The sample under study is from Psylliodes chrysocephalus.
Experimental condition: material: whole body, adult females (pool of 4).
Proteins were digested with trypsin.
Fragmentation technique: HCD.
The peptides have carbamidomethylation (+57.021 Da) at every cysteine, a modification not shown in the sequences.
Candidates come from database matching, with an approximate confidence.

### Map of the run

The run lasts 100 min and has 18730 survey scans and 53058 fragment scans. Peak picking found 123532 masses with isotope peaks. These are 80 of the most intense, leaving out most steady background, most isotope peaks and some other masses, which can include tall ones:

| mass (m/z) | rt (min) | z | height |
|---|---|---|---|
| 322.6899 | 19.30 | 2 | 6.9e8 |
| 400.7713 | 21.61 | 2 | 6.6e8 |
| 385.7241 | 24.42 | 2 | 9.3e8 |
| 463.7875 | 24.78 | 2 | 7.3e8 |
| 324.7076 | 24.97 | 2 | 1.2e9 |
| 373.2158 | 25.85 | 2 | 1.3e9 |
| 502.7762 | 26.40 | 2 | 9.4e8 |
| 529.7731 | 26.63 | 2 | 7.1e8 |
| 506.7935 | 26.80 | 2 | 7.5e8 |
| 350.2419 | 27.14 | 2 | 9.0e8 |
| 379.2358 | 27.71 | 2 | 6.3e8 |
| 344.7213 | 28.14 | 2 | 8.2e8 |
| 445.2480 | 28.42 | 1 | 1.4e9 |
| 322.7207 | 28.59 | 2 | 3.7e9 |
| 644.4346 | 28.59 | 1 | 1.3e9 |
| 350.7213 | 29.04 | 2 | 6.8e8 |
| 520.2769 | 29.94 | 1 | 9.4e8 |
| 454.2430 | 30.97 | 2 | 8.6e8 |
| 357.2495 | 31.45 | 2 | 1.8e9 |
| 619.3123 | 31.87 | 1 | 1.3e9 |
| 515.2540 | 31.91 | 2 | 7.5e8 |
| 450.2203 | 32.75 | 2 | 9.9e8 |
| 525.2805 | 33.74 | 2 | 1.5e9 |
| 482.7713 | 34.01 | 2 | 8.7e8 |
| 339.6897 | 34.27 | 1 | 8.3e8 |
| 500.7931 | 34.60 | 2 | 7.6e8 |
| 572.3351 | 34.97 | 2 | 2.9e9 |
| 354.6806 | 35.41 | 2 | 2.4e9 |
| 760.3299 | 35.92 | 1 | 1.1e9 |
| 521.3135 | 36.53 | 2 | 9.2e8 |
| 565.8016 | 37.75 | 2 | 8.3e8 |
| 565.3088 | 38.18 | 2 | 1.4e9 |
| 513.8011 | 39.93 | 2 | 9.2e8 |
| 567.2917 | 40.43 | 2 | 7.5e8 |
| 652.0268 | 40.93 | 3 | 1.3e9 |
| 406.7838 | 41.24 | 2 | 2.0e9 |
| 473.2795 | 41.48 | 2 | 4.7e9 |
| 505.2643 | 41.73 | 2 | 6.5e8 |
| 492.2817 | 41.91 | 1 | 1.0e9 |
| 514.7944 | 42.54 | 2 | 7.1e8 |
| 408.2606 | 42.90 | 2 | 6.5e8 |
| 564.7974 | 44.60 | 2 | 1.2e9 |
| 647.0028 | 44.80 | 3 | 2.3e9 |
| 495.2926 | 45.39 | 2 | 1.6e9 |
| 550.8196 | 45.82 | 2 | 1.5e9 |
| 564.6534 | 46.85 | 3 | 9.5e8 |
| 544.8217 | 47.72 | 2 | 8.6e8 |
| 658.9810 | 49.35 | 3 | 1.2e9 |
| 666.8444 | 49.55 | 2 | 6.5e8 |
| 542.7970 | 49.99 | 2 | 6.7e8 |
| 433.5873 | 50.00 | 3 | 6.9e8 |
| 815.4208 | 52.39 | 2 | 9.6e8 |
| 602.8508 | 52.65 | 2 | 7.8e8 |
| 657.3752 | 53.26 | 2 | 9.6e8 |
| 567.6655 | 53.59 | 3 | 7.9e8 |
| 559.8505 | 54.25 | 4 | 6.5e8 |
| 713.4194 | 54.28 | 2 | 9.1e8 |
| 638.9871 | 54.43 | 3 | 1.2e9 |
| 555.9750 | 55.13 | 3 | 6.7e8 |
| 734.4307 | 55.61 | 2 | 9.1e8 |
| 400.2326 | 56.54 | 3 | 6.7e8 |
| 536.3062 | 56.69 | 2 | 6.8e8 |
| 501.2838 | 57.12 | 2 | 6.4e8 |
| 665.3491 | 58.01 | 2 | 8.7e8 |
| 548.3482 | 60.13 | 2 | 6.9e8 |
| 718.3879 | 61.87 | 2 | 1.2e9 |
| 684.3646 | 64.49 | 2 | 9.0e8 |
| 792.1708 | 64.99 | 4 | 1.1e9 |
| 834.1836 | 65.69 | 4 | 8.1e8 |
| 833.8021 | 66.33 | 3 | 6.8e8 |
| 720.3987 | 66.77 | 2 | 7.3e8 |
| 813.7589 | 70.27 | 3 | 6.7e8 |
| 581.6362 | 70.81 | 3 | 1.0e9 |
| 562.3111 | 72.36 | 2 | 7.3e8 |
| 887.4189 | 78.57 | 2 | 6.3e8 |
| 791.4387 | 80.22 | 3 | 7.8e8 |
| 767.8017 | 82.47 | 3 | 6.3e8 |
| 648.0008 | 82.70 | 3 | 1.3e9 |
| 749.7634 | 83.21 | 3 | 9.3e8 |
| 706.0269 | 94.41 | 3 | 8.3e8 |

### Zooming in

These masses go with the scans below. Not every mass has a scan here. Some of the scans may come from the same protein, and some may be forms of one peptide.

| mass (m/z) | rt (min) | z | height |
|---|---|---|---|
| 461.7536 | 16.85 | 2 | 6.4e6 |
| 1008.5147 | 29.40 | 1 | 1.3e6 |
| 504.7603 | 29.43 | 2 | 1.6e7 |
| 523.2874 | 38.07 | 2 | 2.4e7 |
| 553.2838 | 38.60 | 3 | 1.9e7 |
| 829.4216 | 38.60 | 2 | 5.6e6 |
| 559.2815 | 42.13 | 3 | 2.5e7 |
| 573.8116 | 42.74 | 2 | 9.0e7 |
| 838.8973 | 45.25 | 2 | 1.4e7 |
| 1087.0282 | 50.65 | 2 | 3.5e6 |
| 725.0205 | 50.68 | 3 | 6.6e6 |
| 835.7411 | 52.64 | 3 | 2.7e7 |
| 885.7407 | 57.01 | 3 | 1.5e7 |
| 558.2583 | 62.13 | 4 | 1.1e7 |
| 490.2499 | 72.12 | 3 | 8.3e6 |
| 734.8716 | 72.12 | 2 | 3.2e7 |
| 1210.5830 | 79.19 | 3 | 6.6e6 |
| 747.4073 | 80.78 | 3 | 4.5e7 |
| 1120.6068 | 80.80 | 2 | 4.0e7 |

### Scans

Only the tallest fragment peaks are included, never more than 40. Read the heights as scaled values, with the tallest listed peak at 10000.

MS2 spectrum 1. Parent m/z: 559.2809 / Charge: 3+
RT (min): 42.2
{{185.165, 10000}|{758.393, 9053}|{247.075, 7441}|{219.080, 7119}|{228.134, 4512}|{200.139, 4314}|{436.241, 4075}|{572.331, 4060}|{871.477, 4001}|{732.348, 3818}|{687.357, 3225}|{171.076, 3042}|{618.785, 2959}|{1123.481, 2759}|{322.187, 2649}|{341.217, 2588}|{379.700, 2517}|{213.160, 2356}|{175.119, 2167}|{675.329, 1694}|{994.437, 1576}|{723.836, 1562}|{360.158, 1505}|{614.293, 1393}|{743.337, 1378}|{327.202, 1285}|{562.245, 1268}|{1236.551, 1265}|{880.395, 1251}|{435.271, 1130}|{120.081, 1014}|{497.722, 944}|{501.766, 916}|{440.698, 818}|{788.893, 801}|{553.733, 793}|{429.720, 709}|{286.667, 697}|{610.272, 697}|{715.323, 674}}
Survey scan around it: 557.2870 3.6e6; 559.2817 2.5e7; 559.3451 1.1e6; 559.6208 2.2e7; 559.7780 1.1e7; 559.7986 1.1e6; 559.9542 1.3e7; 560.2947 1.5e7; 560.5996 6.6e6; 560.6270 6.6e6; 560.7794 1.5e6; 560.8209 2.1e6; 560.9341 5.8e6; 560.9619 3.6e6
Proposed sequence: VINLIENHEYEFR, highly likely
Source protein: non-specific serine/threonine protein kinase (PSYICH_LOCUS4557, A0A9P0CR31)
Explained peaks: immonium F (120.081), y1 (175.119), a2 (185.165), internal IN-28 (200.139), b2 (213.160), internal IN (228.134), y2 (322.187), b3 (327.202), internal INL (341.217), y6^2 (440.698), y7^2 (497.722), y8-17^2 (553.733), y8^2 (562.245), y9-17^2 (610.272), y4 (614.293), y9^2 (618.785), y10^2 (675.329), y11-17^2 (723.836), y11^2 (732.348), y5 (743.337), y12^2 (788.893), y6 (880.395), y7 (994.437), y8 (1123.481)

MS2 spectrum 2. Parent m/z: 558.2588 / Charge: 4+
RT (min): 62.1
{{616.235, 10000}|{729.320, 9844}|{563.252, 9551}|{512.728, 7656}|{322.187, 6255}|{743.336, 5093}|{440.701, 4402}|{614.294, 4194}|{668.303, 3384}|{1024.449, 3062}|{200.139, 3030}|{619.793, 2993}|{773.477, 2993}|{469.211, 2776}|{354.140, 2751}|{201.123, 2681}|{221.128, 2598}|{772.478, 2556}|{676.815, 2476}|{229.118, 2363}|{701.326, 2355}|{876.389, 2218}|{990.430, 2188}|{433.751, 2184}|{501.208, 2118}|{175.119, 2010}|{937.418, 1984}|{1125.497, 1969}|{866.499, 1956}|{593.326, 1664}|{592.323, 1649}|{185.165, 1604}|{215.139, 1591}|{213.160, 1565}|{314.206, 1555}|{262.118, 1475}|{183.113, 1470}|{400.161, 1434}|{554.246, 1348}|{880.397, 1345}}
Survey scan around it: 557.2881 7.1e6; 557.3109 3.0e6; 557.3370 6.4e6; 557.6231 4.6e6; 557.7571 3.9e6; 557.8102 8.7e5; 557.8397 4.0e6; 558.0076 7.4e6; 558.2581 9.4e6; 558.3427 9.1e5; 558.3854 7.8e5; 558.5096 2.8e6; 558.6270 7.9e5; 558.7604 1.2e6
Proposed sequence: DTHFDLFNLTSGHEYEFR with an M+2 precursor, almost certain
Source protein: non-specific serine/threonine protein kinase (PSYICH_LOCUS4557, A0A9P0CR31)
Explained peaks: y1 (175.119), internal DL-28 (201.123), internal LT (215.139), internal DL (229.118), internal FN (262.118), y2 (322.187), b3 (354.140), internal HFD (400.161), y6^2 (440.701), y7^2 (469.211), b4 (501.208), y8^2 (512.728), y9-18^2 (554.246), y9^2 (563.252), y4 (614.294), b5 (616.235), y10^2 (619.793), y11-17^2 (668.303), y11^2 (676.815), a6 (701.326), b6 (729.320), y5 (743.336), b7 (876.389), y6 (880.397), y7 (937.418), b8 (990.430), y8 (1024.449), y9 (1125.497)

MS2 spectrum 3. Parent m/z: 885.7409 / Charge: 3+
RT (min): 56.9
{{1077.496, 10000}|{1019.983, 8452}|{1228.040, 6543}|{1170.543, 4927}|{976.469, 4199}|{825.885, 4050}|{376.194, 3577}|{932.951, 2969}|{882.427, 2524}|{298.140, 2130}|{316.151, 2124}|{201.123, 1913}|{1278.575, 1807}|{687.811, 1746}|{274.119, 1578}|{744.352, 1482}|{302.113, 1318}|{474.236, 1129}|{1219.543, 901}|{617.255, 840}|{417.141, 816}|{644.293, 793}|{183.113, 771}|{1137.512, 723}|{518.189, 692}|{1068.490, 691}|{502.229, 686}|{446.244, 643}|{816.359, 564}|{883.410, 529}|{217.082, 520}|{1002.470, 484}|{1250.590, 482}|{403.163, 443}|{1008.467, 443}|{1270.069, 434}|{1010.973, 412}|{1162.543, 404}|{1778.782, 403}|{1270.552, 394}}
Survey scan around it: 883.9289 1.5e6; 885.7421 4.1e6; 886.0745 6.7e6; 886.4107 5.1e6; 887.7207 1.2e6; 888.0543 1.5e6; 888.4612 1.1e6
Proposed sequence: VTDWDSSTIYLSWERPNNDGGSR, almost certain
Source protein: non-specific serine/threonine protein kinase (PSYICH_LOCUS4557, A0A9P0CR31)
Explained peaks: b2-18 (183.113), b2 (201.123), internal TD (217.082), internal SW (274.119), b3-18 (298.140), internal DW (302.113), b3 (316.151), y4 (376.194), internal TDW (403.163), internal DWD (417.141), a4 (474.236), b4 (502.229), internal TDWD (518.189), b5 (617.255), y11^2 (644.293), y12^2 (687.811), y13^2 (744.352), y8 (816.359), y14^2 (825.885), y15^2 (882.427), y16^2 (932.951), y17^2 (976.469), y18-18^2 (1010.973), y18^2 (1019.983), y19-18^2 (1068.490), y19^2 (1077.496), y20^2 (1170.543), y21-17^2 (1219.543), y21^2 (1228.040), y22-17^2 (1270.069), y11-17 (1270.552), y22^2 (1278.575)

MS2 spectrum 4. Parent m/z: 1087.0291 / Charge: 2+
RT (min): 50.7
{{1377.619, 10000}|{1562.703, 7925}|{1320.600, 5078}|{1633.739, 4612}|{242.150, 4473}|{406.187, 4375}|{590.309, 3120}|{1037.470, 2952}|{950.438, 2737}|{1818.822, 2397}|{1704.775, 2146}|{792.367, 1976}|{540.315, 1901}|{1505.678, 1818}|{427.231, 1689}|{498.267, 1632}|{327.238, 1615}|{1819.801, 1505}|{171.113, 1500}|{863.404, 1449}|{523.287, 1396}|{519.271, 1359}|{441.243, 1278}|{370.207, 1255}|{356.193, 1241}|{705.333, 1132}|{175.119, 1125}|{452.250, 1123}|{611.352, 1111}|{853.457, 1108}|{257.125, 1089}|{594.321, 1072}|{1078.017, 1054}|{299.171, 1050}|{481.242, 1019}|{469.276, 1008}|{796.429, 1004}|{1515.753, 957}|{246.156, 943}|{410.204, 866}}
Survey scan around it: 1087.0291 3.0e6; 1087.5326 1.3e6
Proposed sequence: VAAINAAGQGPWSSASDAICAR, almost certain
Source protein: non-specific serine/threonine protein kinase (PSYICH_LOCUS4557, A0A9P0CR31)
Explained peaks: b2 (171.113), y1 (175.119), b3 (242.150), y2 (246.156), internal NAA (257.125), internal AIN (299.171), internal AAIN (370.207), y3 (406.187), b5-17 (452.250), b5 (469.276), y4 (519.271), b6-17 (523.287), b6 (540.315), y5 (590.309), b7-17 (594.321), b7 (611.352), y6 (705.333), y7 (792.367), b9 (796.429), b10 (853.457), y8 (863.404), y9 (950.438), y10 (1037.470), prec-18^2 (1078.017), y12 (1320.600), y13 (1377.619), y14 (1505.678), y15 (1562.703), y16 (1633.739), y17 (1704.775), y18 (1818.822)

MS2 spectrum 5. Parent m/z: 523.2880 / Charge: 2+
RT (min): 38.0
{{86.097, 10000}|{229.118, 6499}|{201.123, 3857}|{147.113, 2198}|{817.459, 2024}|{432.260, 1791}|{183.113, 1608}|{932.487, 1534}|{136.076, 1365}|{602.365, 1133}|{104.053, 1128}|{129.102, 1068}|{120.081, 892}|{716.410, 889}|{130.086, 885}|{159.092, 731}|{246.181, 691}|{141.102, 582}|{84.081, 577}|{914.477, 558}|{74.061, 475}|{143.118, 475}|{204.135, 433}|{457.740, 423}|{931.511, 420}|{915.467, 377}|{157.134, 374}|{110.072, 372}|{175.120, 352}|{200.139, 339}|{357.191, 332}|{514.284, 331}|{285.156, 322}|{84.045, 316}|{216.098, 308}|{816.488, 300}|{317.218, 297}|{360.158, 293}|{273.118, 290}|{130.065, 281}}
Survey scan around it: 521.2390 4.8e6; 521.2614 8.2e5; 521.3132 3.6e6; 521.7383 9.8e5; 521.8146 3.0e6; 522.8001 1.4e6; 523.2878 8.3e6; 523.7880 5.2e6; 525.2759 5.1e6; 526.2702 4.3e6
Proposed sequence: LDTNGIWVK, almost certain
Source protein: non-specific serine/threonine protein kinase (PSYICH_LOCUS4557, A0A9P0CR31)
Explained peaks: immonium T (74.061), immonium K-17 (84.081), immonium L/I (86.097), y1-18 (129.102), y1-17 (130.086), y1 (147.113), immonium W (159.092), a2 (201.123), internal TN (216.098), b2 (229.118), y2 (246.181), internal TNG (273.118), internal NGI (285.156), internal GIW (357.191), y3 (432.260), y8-18^2 (457.740), prec-18^2 (514.284), y5 (602.365), y6 (716.410), y7 (817.459), y8-18 (914.477), y8-17 (915.467), y8 (932.487)

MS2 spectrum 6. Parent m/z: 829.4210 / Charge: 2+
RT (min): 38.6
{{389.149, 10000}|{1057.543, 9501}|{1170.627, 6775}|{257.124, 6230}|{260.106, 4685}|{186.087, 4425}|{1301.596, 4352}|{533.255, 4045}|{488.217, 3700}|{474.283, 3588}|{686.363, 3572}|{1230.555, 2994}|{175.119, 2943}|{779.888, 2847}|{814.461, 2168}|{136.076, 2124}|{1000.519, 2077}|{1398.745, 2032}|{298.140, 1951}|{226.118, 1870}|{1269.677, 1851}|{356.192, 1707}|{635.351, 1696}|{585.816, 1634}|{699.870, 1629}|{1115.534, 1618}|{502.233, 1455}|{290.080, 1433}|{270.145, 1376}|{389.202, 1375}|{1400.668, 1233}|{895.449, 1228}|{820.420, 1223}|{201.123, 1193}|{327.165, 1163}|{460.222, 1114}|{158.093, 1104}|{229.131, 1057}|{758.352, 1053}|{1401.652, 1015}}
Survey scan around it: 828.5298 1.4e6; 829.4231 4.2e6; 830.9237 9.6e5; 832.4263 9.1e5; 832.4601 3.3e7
Proposed sequence: VCEVLGGEKPDWIR, almost certain
Source protein: non-specific serine/threonine protein kinase (PSYICH_LOCUS4557, A0A9P0CR31)
Explained peaks: y1-17 (158.093), y1 (175.119), b2 (260.106), internal CE (290.080), b3 (389.149), a4 (460.222), y3 (474.283), b4 (488.217), internal CEVL (502.233), y10^2 (585.816), y11^2 (635.351), y5 (686.363), y12^2 (699.870), y13^2 (779.888), y6 (814.461), prec-18^2 (820.420), y8 (1000.519), y9 (1057.543), y10 (1170.627), y12 (1398.745)

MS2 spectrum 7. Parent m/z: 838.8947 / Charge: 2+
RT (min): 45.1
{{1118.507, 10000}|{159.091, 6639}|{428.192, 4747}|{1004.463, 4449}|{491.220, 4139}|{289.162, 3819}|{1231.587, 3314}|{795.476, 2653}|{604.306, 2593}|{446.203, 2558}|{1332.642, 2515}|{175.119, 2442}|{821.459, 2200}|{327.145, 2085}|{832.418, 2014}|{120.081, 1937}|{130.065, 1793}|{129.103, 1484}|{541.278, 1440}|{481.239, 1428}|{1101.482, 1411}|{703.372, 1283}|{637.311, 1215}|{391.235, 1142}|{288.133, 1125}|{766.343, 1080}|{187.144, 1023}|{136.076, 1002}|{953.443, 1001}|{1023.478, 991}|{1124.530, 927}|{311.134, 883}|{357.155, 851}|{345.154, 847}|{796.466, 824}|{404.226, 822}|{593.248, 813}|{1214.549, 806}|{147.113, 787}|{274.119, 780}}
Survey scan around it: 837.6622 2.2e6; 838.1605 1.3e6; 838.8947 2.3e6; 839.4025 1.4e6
Proposed sequence: ASWTINGDEVISDNR, almost certain
Source protein: non-specific serine/threonine protein kinase (PSYICH_LOCUS4557, A0A9P0CR31)
Explained peaks: immonium W (159.091), y1 (175.119), internal SW (274.119), internal WT (288.133), y2 (289.162), b3-18 (327.145), b3 (345.154), b4-18 (428.192), b4 (446.203), y4 (491.220), b5-18 (541.278), y5 (604.306), y6 (703.372), y7 (832.418), y9 (1004.463), y10-17 (1101.482), y10 (1118.507), y11 (1231.587), y12 (1332.642)

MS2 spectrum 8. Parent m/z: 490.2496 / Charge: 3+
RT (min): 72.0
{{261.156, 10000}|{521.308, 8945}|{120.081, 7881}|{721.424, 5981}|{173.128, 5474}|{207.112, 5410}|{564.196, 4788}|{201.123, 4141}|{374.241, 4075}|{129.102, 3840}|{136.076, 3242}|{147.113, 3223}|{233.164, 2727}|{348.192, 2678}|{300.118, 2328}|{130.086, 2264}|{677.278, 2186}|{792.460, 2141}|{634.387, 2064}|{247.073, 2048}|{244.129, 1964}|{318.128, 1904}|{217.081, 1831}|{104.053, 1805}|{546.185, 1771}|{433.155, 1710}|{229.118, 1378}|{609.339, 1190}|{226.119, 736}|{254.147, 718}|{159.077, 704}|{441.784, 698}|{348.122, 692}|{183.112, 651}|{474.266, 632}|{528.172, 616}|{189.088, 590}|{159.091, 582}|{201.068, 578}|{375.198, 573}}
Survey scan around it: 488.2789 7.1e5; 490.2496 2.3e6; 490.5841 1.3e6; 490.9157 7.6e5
Proposed sequence: MDTTDIASIFINK, almost certain
Source protein: non-specific serine/threonine protein kinase (PSYICH_LOCUS4557, A0A9P0CR31)
Explained peaks: immonium M (104.053), immonium F (120.081), y1-18 (129.102), y1-17 (130.086), y1 (147.113), internal AS (159.077), internal SI-28 (173.128), internal SI-18 (183.112), internal DT-28 (189.088), internal SI (201.123), internal DT (217.081), internal DI (229.118), y2-17 (244.129), b2 (247.073), y2 (261.156), internal DTT-18 (300.118), internal DTT (318.128), b3 (348.122), internal SIF (348.192), y3 (374.241), internal DTTD (433.155), y4 (521.308), b5-18 (546.185), b5 (564.196), y5 (634.387), b6 (677.278), y6 (721.424), y7 (792.460)

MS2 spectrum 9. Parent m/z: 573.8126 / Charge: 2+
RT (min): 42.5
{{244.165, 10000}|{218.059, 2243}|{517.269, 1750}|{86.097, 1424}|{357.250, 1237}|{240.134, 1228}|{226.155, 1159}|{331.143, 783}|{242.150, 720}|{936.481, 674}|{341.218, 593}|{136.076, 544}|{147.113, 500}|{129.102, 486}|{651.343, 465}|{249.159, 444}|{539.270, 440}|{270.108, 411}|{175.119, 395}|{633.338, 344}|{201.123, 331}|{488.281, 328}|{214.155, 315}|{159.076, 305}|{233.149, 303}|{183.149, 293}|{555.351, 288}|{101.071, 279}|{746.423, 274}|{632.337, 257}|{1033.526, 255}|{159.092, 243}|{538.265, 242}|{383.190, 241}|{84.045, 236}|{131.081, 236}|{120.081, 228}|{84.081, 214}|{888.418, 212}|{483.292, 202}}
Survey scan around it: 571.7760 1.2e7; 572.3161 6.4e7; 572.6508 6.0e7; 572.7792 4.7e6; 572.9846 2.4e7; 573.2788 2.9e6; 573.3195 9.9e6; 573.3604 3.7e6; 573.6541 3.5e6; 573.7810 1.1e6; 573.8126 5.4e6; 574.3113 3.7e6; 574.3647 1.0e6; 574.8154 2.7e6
Proposed sequence: LPGDLYLAER, almost certain
Source protein: non-specific serine/threonine protein kinase (PSYICH_LOCUS4557, A0A9P0CR31)
Explained peaks: immonium E-18 (84.045), immonium L/I (86.097), immonium Y (136.076), y1 (175.119), a2 (183.149), internal PGD (270.108), b4 (383.190), y4 (488.281), y9^2 (517.269), y5-18 (633.338), y5 (651.343), y6-18 (746.423), y8 (936.481), y9 (1033.526)

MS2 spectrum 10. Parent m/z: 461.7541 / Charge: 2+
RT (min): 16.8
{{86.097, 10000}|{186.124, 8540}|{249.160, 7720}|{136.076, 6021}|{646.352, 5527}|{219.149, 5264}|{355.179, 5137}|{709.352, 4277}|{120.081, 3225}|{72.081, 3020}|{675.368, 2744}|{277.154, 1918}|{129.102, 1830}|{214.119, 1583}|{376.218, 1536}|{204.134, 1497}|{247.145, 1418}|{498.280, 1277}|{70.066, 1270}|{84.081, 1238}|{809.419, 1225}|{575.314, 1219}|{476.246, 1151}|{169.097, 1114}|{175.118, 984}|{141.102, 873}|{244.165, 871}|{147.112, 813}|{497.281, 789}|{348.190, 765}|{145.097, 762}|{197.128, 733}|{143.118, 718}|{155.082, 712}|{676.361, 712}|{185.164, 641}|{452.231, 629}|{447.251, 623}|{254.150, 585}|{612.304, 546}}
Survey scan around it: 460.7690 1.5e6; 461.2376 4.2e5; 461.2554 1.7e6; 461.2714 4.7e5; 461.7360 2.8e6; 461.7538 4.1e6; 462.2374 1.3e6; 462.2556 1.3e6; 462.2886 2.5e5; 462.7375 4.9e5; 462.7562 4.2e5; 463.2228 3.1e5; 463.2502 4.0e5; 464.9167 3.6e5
Proposed sequence: IYAVNSAGK, almost certain
Source protein: non-specific serine/threonine protein kinase (PSYICH_LOCUS4557, A0A9P0CR31)
Explained peaks: immonium V (72.081), immonium K-17 (84.081), immonium L/I (86.097), y1-18 (129.102), immonium Y (136.076), y1 (147.112), y2-18 (186.124), y2 (204.134), internal VN (214.119), a2 (249.160), b2 (277.154), b3 (348.190), y5 (476.246), y6 (575.314), y7 (646.352), y8 (809.419)

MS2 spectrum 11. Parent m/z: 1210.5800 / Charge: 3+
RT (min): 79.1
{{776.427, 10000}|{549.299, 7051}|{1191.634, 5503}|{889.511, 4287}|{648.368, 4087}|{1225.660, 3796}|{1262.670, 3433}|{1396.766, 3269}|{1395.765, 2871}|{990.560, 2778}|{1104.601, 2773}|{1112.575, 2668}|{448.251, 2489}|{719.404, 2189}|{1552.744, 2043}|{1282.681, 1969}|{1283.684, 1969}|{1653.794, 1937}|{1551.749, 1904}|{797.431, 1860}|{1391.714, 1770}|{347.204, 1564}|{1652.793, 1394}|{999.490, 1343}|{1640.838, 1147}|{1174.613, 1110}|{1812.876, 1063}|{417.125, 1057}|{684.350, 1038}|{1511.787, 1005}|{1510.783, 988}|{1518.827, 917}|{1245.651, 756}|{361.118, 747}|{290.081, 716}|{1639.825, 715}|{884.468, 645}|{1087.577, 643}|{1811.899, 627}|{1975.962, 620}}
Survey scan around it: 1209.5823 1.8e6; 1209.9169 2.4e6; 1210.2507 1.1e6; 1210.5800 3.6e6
Proposed sequence: GGTAFLHISDLLGIDEGDYTCEASNTLGAVTTTAR with an M+3 precursor, almost certain
Source protein: non-specific serine/threonine protein kinase (PSYICH_LOCUS4557, A0A9P0CR31)
Explained peaks: internal CE (290.081), y3 (347.204), internal CEA (361.118), internal DEGD (417.125), y4 (448.251), y5 (549.299), y6 (648.368), b7 (684.350), y7 (719.404), y8 (776.427), b8 (797.431), b9 (884.468), y9 (889.511), y10 (990.560), b10 (999.490), y11-17 (1087.577), y11 (1104.601), b11 (1112.575), y12-17 (1174.613), y12 (1191.634), b12 (1225.660), y13-17 (1245.651), y13 (1262.670), b13 (1282.681), b13+i (1283.684), y14 (1391.714), b14 (1395.765), b14+i (1396.766), b15 (1510.783), b15+i (1511.787), y15 (1551.749), y15+i (1552.744), b16 (1639.825), b16+i (1640.838), y16 (1652.793), y16+i (1653.794), b18 (1811.899)

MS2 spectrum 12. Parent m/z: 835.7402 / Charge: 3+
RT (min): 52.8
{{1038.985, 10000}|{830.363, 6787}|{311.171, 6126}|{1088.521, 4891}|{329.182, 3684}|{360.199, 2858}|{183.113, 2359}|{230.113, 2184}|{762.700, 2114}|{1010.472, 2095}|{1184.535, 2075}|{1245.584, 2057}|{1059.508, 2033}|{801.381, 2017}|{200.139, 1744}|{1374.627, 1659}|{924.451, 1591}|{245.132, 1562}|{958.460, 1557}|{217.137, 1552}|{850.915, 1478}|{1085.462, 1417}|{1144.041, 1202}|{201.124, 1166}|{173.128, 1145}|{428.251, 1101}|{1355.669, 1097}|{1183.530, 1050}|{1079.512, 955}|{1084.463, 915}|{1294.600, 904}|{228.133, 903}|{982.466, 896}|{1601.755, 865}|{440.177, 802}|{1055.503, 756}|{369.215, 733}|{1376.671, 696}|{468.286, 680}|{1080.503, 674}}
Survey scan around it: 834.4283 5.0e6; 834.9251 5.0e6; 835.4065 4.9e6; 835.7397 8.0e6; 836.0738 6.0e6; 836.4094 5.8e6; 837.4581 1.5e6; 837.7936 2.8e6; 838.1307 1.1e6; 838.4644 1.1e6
Proposed sequence: VTQVGGDFVNLEWTKPEEDGGAR with an M+1 precursor, almost certain
Source protein: non-specific serine/threonine protein kinase (PSYICH_LOCUS4557, A0A9P0CR31)
Explained peaks: a2 (173.128), b2-18 (183.113), internal QV-28 (200.139), b2 (201.124), internal QV (228.133), internal TQ (230.113), b3-18 (311.171), b3 (329.182), y4 (360.199), b4 (428.251), y14^2 (801.381), y8 (830.363), y15^2 (850.915), y16^2 (924.451), y9 (958.460), y18^2 (1010.472), y19^2 (1038.985), y10 (1059.508), y20-18^2 (1079.512), y20^2 (1088.521), y21-17^2 (1144.041), y11 (1245.584), y12 (1374.627), y14 (1601.755)

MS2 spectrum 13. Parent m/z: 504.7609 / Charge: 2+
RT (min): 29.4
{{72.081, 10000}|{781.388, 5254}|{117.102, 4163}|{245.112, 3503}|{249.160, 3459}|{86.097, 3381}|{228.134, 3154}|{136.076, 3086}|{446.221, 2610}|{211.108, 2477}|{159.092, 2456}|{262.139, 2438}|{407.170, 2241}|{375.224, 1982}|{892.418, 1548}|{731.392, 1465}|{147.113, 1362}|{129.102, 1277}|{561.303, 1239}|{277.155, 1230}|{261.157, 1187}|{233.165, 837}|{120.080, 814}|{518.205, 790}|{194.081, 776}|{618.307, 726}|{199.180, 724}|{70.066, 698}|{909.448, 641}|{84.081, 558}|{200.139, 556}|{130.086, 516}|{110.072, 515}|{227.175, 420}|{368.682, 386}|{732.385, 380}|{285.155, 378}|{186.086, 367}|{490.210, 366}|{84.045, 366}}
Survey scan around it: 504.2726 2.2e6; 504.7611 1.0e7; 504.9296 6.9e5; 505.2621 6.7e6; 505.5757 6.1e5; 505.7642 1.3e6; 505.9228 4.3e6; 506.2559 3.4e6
Proposed sequence: VQGYWIDK, almost certain
Source protein: non-specific serine/threonine protein kinase (PSYICH_LOCUS4557, A0A9P0CR31)
Explained peaks: immonium V (72.081), immonium Q-17 (84.045), immonium K-17 (84.081), immonium L/I (86.097), y1-18 (129.102), y1-17 (130.086), immonium Y (136.076), y1 (147.113), immonium W (159.092), internal QG (186.086), a2 (200.139), b2-17 (211.108), b2 (228.134), y2-17 (245.112), y2 (262.139), b3 (285.155), y3 (375.224), internal GYW (407.170), y7-18^2 (446.221), y4 (561.303), y6 (781.388), y7-17 (892.418), y7 (909.448)

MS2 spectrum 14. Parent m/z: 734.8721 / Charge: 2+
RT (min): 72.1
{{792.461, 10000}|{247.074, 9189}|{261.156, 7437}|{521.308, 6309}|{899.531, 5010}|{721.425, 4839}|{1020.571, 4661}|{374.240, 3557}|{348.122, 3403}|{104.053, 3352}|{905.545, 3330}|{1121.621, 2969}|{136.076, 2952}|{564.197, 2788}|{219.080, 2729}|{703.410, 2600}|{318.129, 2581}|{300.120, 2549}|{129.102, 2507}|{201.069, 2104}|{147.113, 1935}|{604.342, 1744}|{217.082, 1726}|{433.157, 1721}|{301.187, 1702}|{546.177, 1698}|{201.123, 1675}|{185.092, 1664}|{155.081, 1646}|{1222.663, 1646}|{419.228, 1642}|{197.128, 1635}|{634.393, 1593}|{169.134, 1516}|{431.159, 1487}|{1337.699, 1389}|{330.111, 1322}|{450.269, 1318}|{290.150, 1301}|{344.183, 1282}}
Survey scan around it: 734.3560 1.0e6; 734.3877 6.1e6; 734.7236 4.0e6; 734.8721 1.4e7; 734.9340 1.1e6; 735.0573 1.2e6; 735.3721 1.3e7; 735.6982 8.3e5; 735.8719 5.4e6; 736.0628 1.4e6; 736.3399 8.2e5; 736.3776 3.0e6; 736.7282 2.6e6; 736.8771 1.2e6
Same neutral mass as scan 8, in a different charge state and at about the same time. The peaks in common include that scan's b5, y1, y2, y3, y4, y5, y6 and y7.
Proposed sequence: MDTTDIASIFINK, almost certain
Source protein: non-specific serine/threonine protein kinase (PSYICH_LOCUS4557, A0A9P0CR31)
Explained peaks: immonium M (104.053), y1-18 (129.102), y1 (147.113), internal SI (201.123), internal DT (217.082), a2 (219.080), b2 (247.074), y2 (261.156), internal DTT-18 (300.120), internal DTT (318.129), b3-18 (330.111), b3 (348.122), y3 (374.240), internal ASIF (419.228), b4-18 (431.159), internal DTTD (433.157), y4 (521.308), b5 (564.197), y5 (634.393), y6-18 (703.410), y6 (721.425), y7 (792.461), y8 (905.545), y9 (1020.571), y10 (1121.621), y11 (1222.663), y12 (1337.699)

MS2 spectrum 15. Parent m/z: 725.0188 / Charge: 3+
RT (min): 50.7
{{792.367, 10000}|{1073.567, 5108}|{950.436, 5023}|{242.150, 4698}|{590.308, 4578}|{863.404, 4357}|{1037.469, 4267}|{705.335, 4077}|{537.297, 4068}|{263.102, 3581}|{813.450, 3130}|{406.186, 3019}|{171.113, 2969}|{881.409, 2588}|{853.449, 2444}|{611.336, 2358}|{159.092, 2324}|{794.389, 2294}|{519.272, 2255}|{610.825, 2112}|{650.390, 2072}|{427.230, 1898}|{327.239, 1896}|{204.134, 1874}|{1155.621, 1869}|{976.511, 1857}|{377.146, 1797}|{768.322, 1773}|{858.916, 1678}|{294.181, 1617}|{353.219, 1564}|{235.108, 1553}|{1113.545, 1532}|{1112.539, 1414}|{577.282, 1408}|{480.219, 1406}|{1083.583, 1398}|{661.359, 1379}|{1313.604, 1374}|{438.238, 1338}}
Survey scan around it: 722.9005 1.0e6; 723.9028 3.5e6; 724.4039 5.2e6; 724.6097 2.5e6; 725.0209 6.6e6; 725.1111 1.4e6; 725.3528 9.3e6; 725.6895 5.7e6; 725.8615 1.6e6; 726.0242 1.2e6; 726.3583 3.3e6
Same neutral mass as scan 4, at another charge and at about the same time. The peaks in common include scan 4's y3, y4, y5, y6, y7, y8, y9 and y10.
Proposed sequence: VAAINAAGQGPWSSASDAICAR, almost certain
Source protein: non-specific serine/threonine protein kinase (PSYICH_LOCUS4557, A0A9P0CR31)
Explained peaks: immonium W (159.092), b2 (171.113), b3 (242.150), y3 (406.186), y4 (519.272), y5 (590.308), y6 (705.335), y7 (792.367), b10 (853.449), y8 (863.404), y9 (950.436), y10 (1037.469)

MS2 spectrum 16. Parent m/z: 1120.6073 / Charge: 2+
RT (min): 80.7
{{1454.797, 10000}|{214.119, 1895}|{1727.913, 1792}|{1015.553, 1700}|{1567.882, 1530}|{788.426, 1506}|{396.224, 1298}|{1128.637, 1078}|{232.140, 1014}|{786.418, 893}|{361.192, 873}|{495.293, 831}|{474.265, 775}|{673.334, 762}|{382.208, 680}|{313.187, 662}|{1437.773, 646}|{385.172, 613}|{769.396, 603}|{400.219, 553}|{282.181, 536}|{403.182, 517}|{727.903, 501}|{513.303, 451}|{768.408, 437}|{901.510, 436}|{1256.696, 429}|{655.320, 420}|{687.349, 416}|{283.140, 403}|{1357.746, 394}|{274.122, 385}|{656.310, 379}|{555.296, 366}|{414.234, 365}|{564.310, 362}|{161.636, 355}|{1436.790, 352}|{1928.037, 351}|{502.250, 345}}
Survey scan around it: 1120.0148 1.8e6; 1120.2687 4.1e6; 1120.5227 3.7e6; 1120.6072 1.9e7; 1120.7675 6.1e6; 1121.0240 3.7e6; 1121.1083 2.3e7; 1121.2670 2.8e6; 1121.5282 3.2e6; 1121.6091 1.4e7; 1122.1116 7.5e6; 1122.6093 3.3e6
Proposed sequence: VNVSLCLPTQINISNLIEGR, almost certain
Source protein: non-specific serine/threonine protein kinase (PSYICH_LOCUS4557, A0A9P0CR31)
Explained peaks: b2 (214.119), y2 (232.140), internal LC (274.122), b3 (313.187), b4-18 (382.208), b4 (400.219), internal NVSL (414.234), y4 (474.265), b5-18 (495.293), b5 (513.303), b6-18 (655.320), b6-17 (656.310), b6 (673.334), y13^2 (727.903), b7-18 (768.408), b7-17 (769.396), b7 (786.418), y7 (788.426), y8 (901.510), y9 (1015.553), y10 (1128.637), y11 (1256.696), y12 (1357.746), y13-18 (1436.790), y13-17 (1437.773), y13 (1454.797), y14 (1567.882), y15 (1727.913), y17 (1928.037)

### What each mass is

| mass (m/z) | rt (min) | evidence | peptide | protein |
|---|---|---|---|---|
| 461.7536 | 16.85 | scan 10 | IYAVNSAGK | non-specific serine/threonine protein kinase (A0A9P0CR31) |
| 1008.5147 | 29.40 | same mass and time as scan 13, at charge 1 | VQGYWIDK | non-specific serine/threonine protein kinase (A0A9P0CR31) |
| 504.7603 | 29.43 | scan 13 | VQGYWIDK | non-specific serine/threonine protein kinase (A0A9P0CR31) |
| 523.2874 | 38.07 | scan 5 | LDTNGIWVK | non-specific serine/threonine protein kinase (A0A9P0CR31) |
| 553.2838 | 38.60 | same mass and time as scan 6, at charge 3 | VCEVLGGEKPDWIR | non-specific serine/threonine protein kinase (A0A9P0CR31) |
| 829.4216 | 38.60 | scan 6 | VCEVLGGEKPDWIR | non-specific serine/threonine protein kinase (A0A9P0CR31) |
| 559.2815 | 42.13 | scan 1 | VINLIENHEYEFR | non-specific serine/threonine protein kinase (A0A9P0CR31) |
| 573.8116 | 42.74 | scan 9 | LPGDLYLAER | non-specific serine/threonine protein kinase (A0A9P0CR31) |
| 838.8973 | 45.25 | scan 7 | ASWTINGDEVISDNR | non-specific serine/threonine protein kinase (A0A9P0CR31) |
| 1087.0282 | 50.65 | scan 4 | VAAINAAGQGPWSSASDAICAR | non-specific serine/threonine protein kinase (A0A9P0CR31) |
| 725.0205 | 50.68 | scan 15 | VAAINAAGQGPWSSASDAICAR | non-specific serine/threonine protein kinase (A0A9P0CR31) |
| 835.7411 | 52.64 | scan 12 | VTQVGGDFVNLEWTKPEEDGGAR with an M+1 precursor | non-specific serine/threonine protein kinase (A0A9P0CR31) |
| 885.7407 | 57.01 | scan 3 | VTDWDSSTIYLSWERPNNDGGSR | non-specific serine/threonine protein kinase (A0A9P0CR31) |
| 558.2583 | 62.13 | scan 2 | DTHFDLFNLTSGHEYEFR with an M+2 precursor | non-specific serine/threonine protein kinase (A0A9P0CR31) |
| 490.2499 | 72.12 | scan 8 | MDTTDIASIFINK | non-specific serine/threonine protein kinase (A0A9P0CR31) |
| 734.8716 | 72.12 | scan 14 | MDTTDIASIFINK | non-specific serine/threonine protein kinase (A0A9P0CR31) |
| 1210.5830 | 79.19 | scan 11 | GGTAFLHISDLLGIDEGDYTCEASNTLGAVTTTAR with an M+3 precursor | non-specific serine/threonine protein kinase (A0A9P0CR31) |
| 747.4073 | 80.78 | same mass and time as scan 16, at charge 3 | VNVSLCLPTQINISNLIEGR | non-specific serine/threonine protein kinase (A0A9P0CR31) |
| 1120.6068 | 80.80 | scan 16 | VNVSLCLPTQINISNLIEGR | non-specific serine/threonine protein kinase (A0A9P0CR31) |

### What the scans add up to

- Scans 1, 2, 3, 4, 5, 6, 7, 8, 9, 10, 11, 12, 13, 14, 15 and 16: 14 peptides of non-specific serine/threonine protein kinase (PSYICH_LOCUS4557, A0A9P0CR31). These scans cover residues 6773-6807, 6846-6860, 6863-6875, 6948-6956, 7016-7038, 7065-7082, 7184-7192, 7204-7217, 7265-7299, 7311-7320, 7508-7538 and 7549-7568 of its 8904 residues.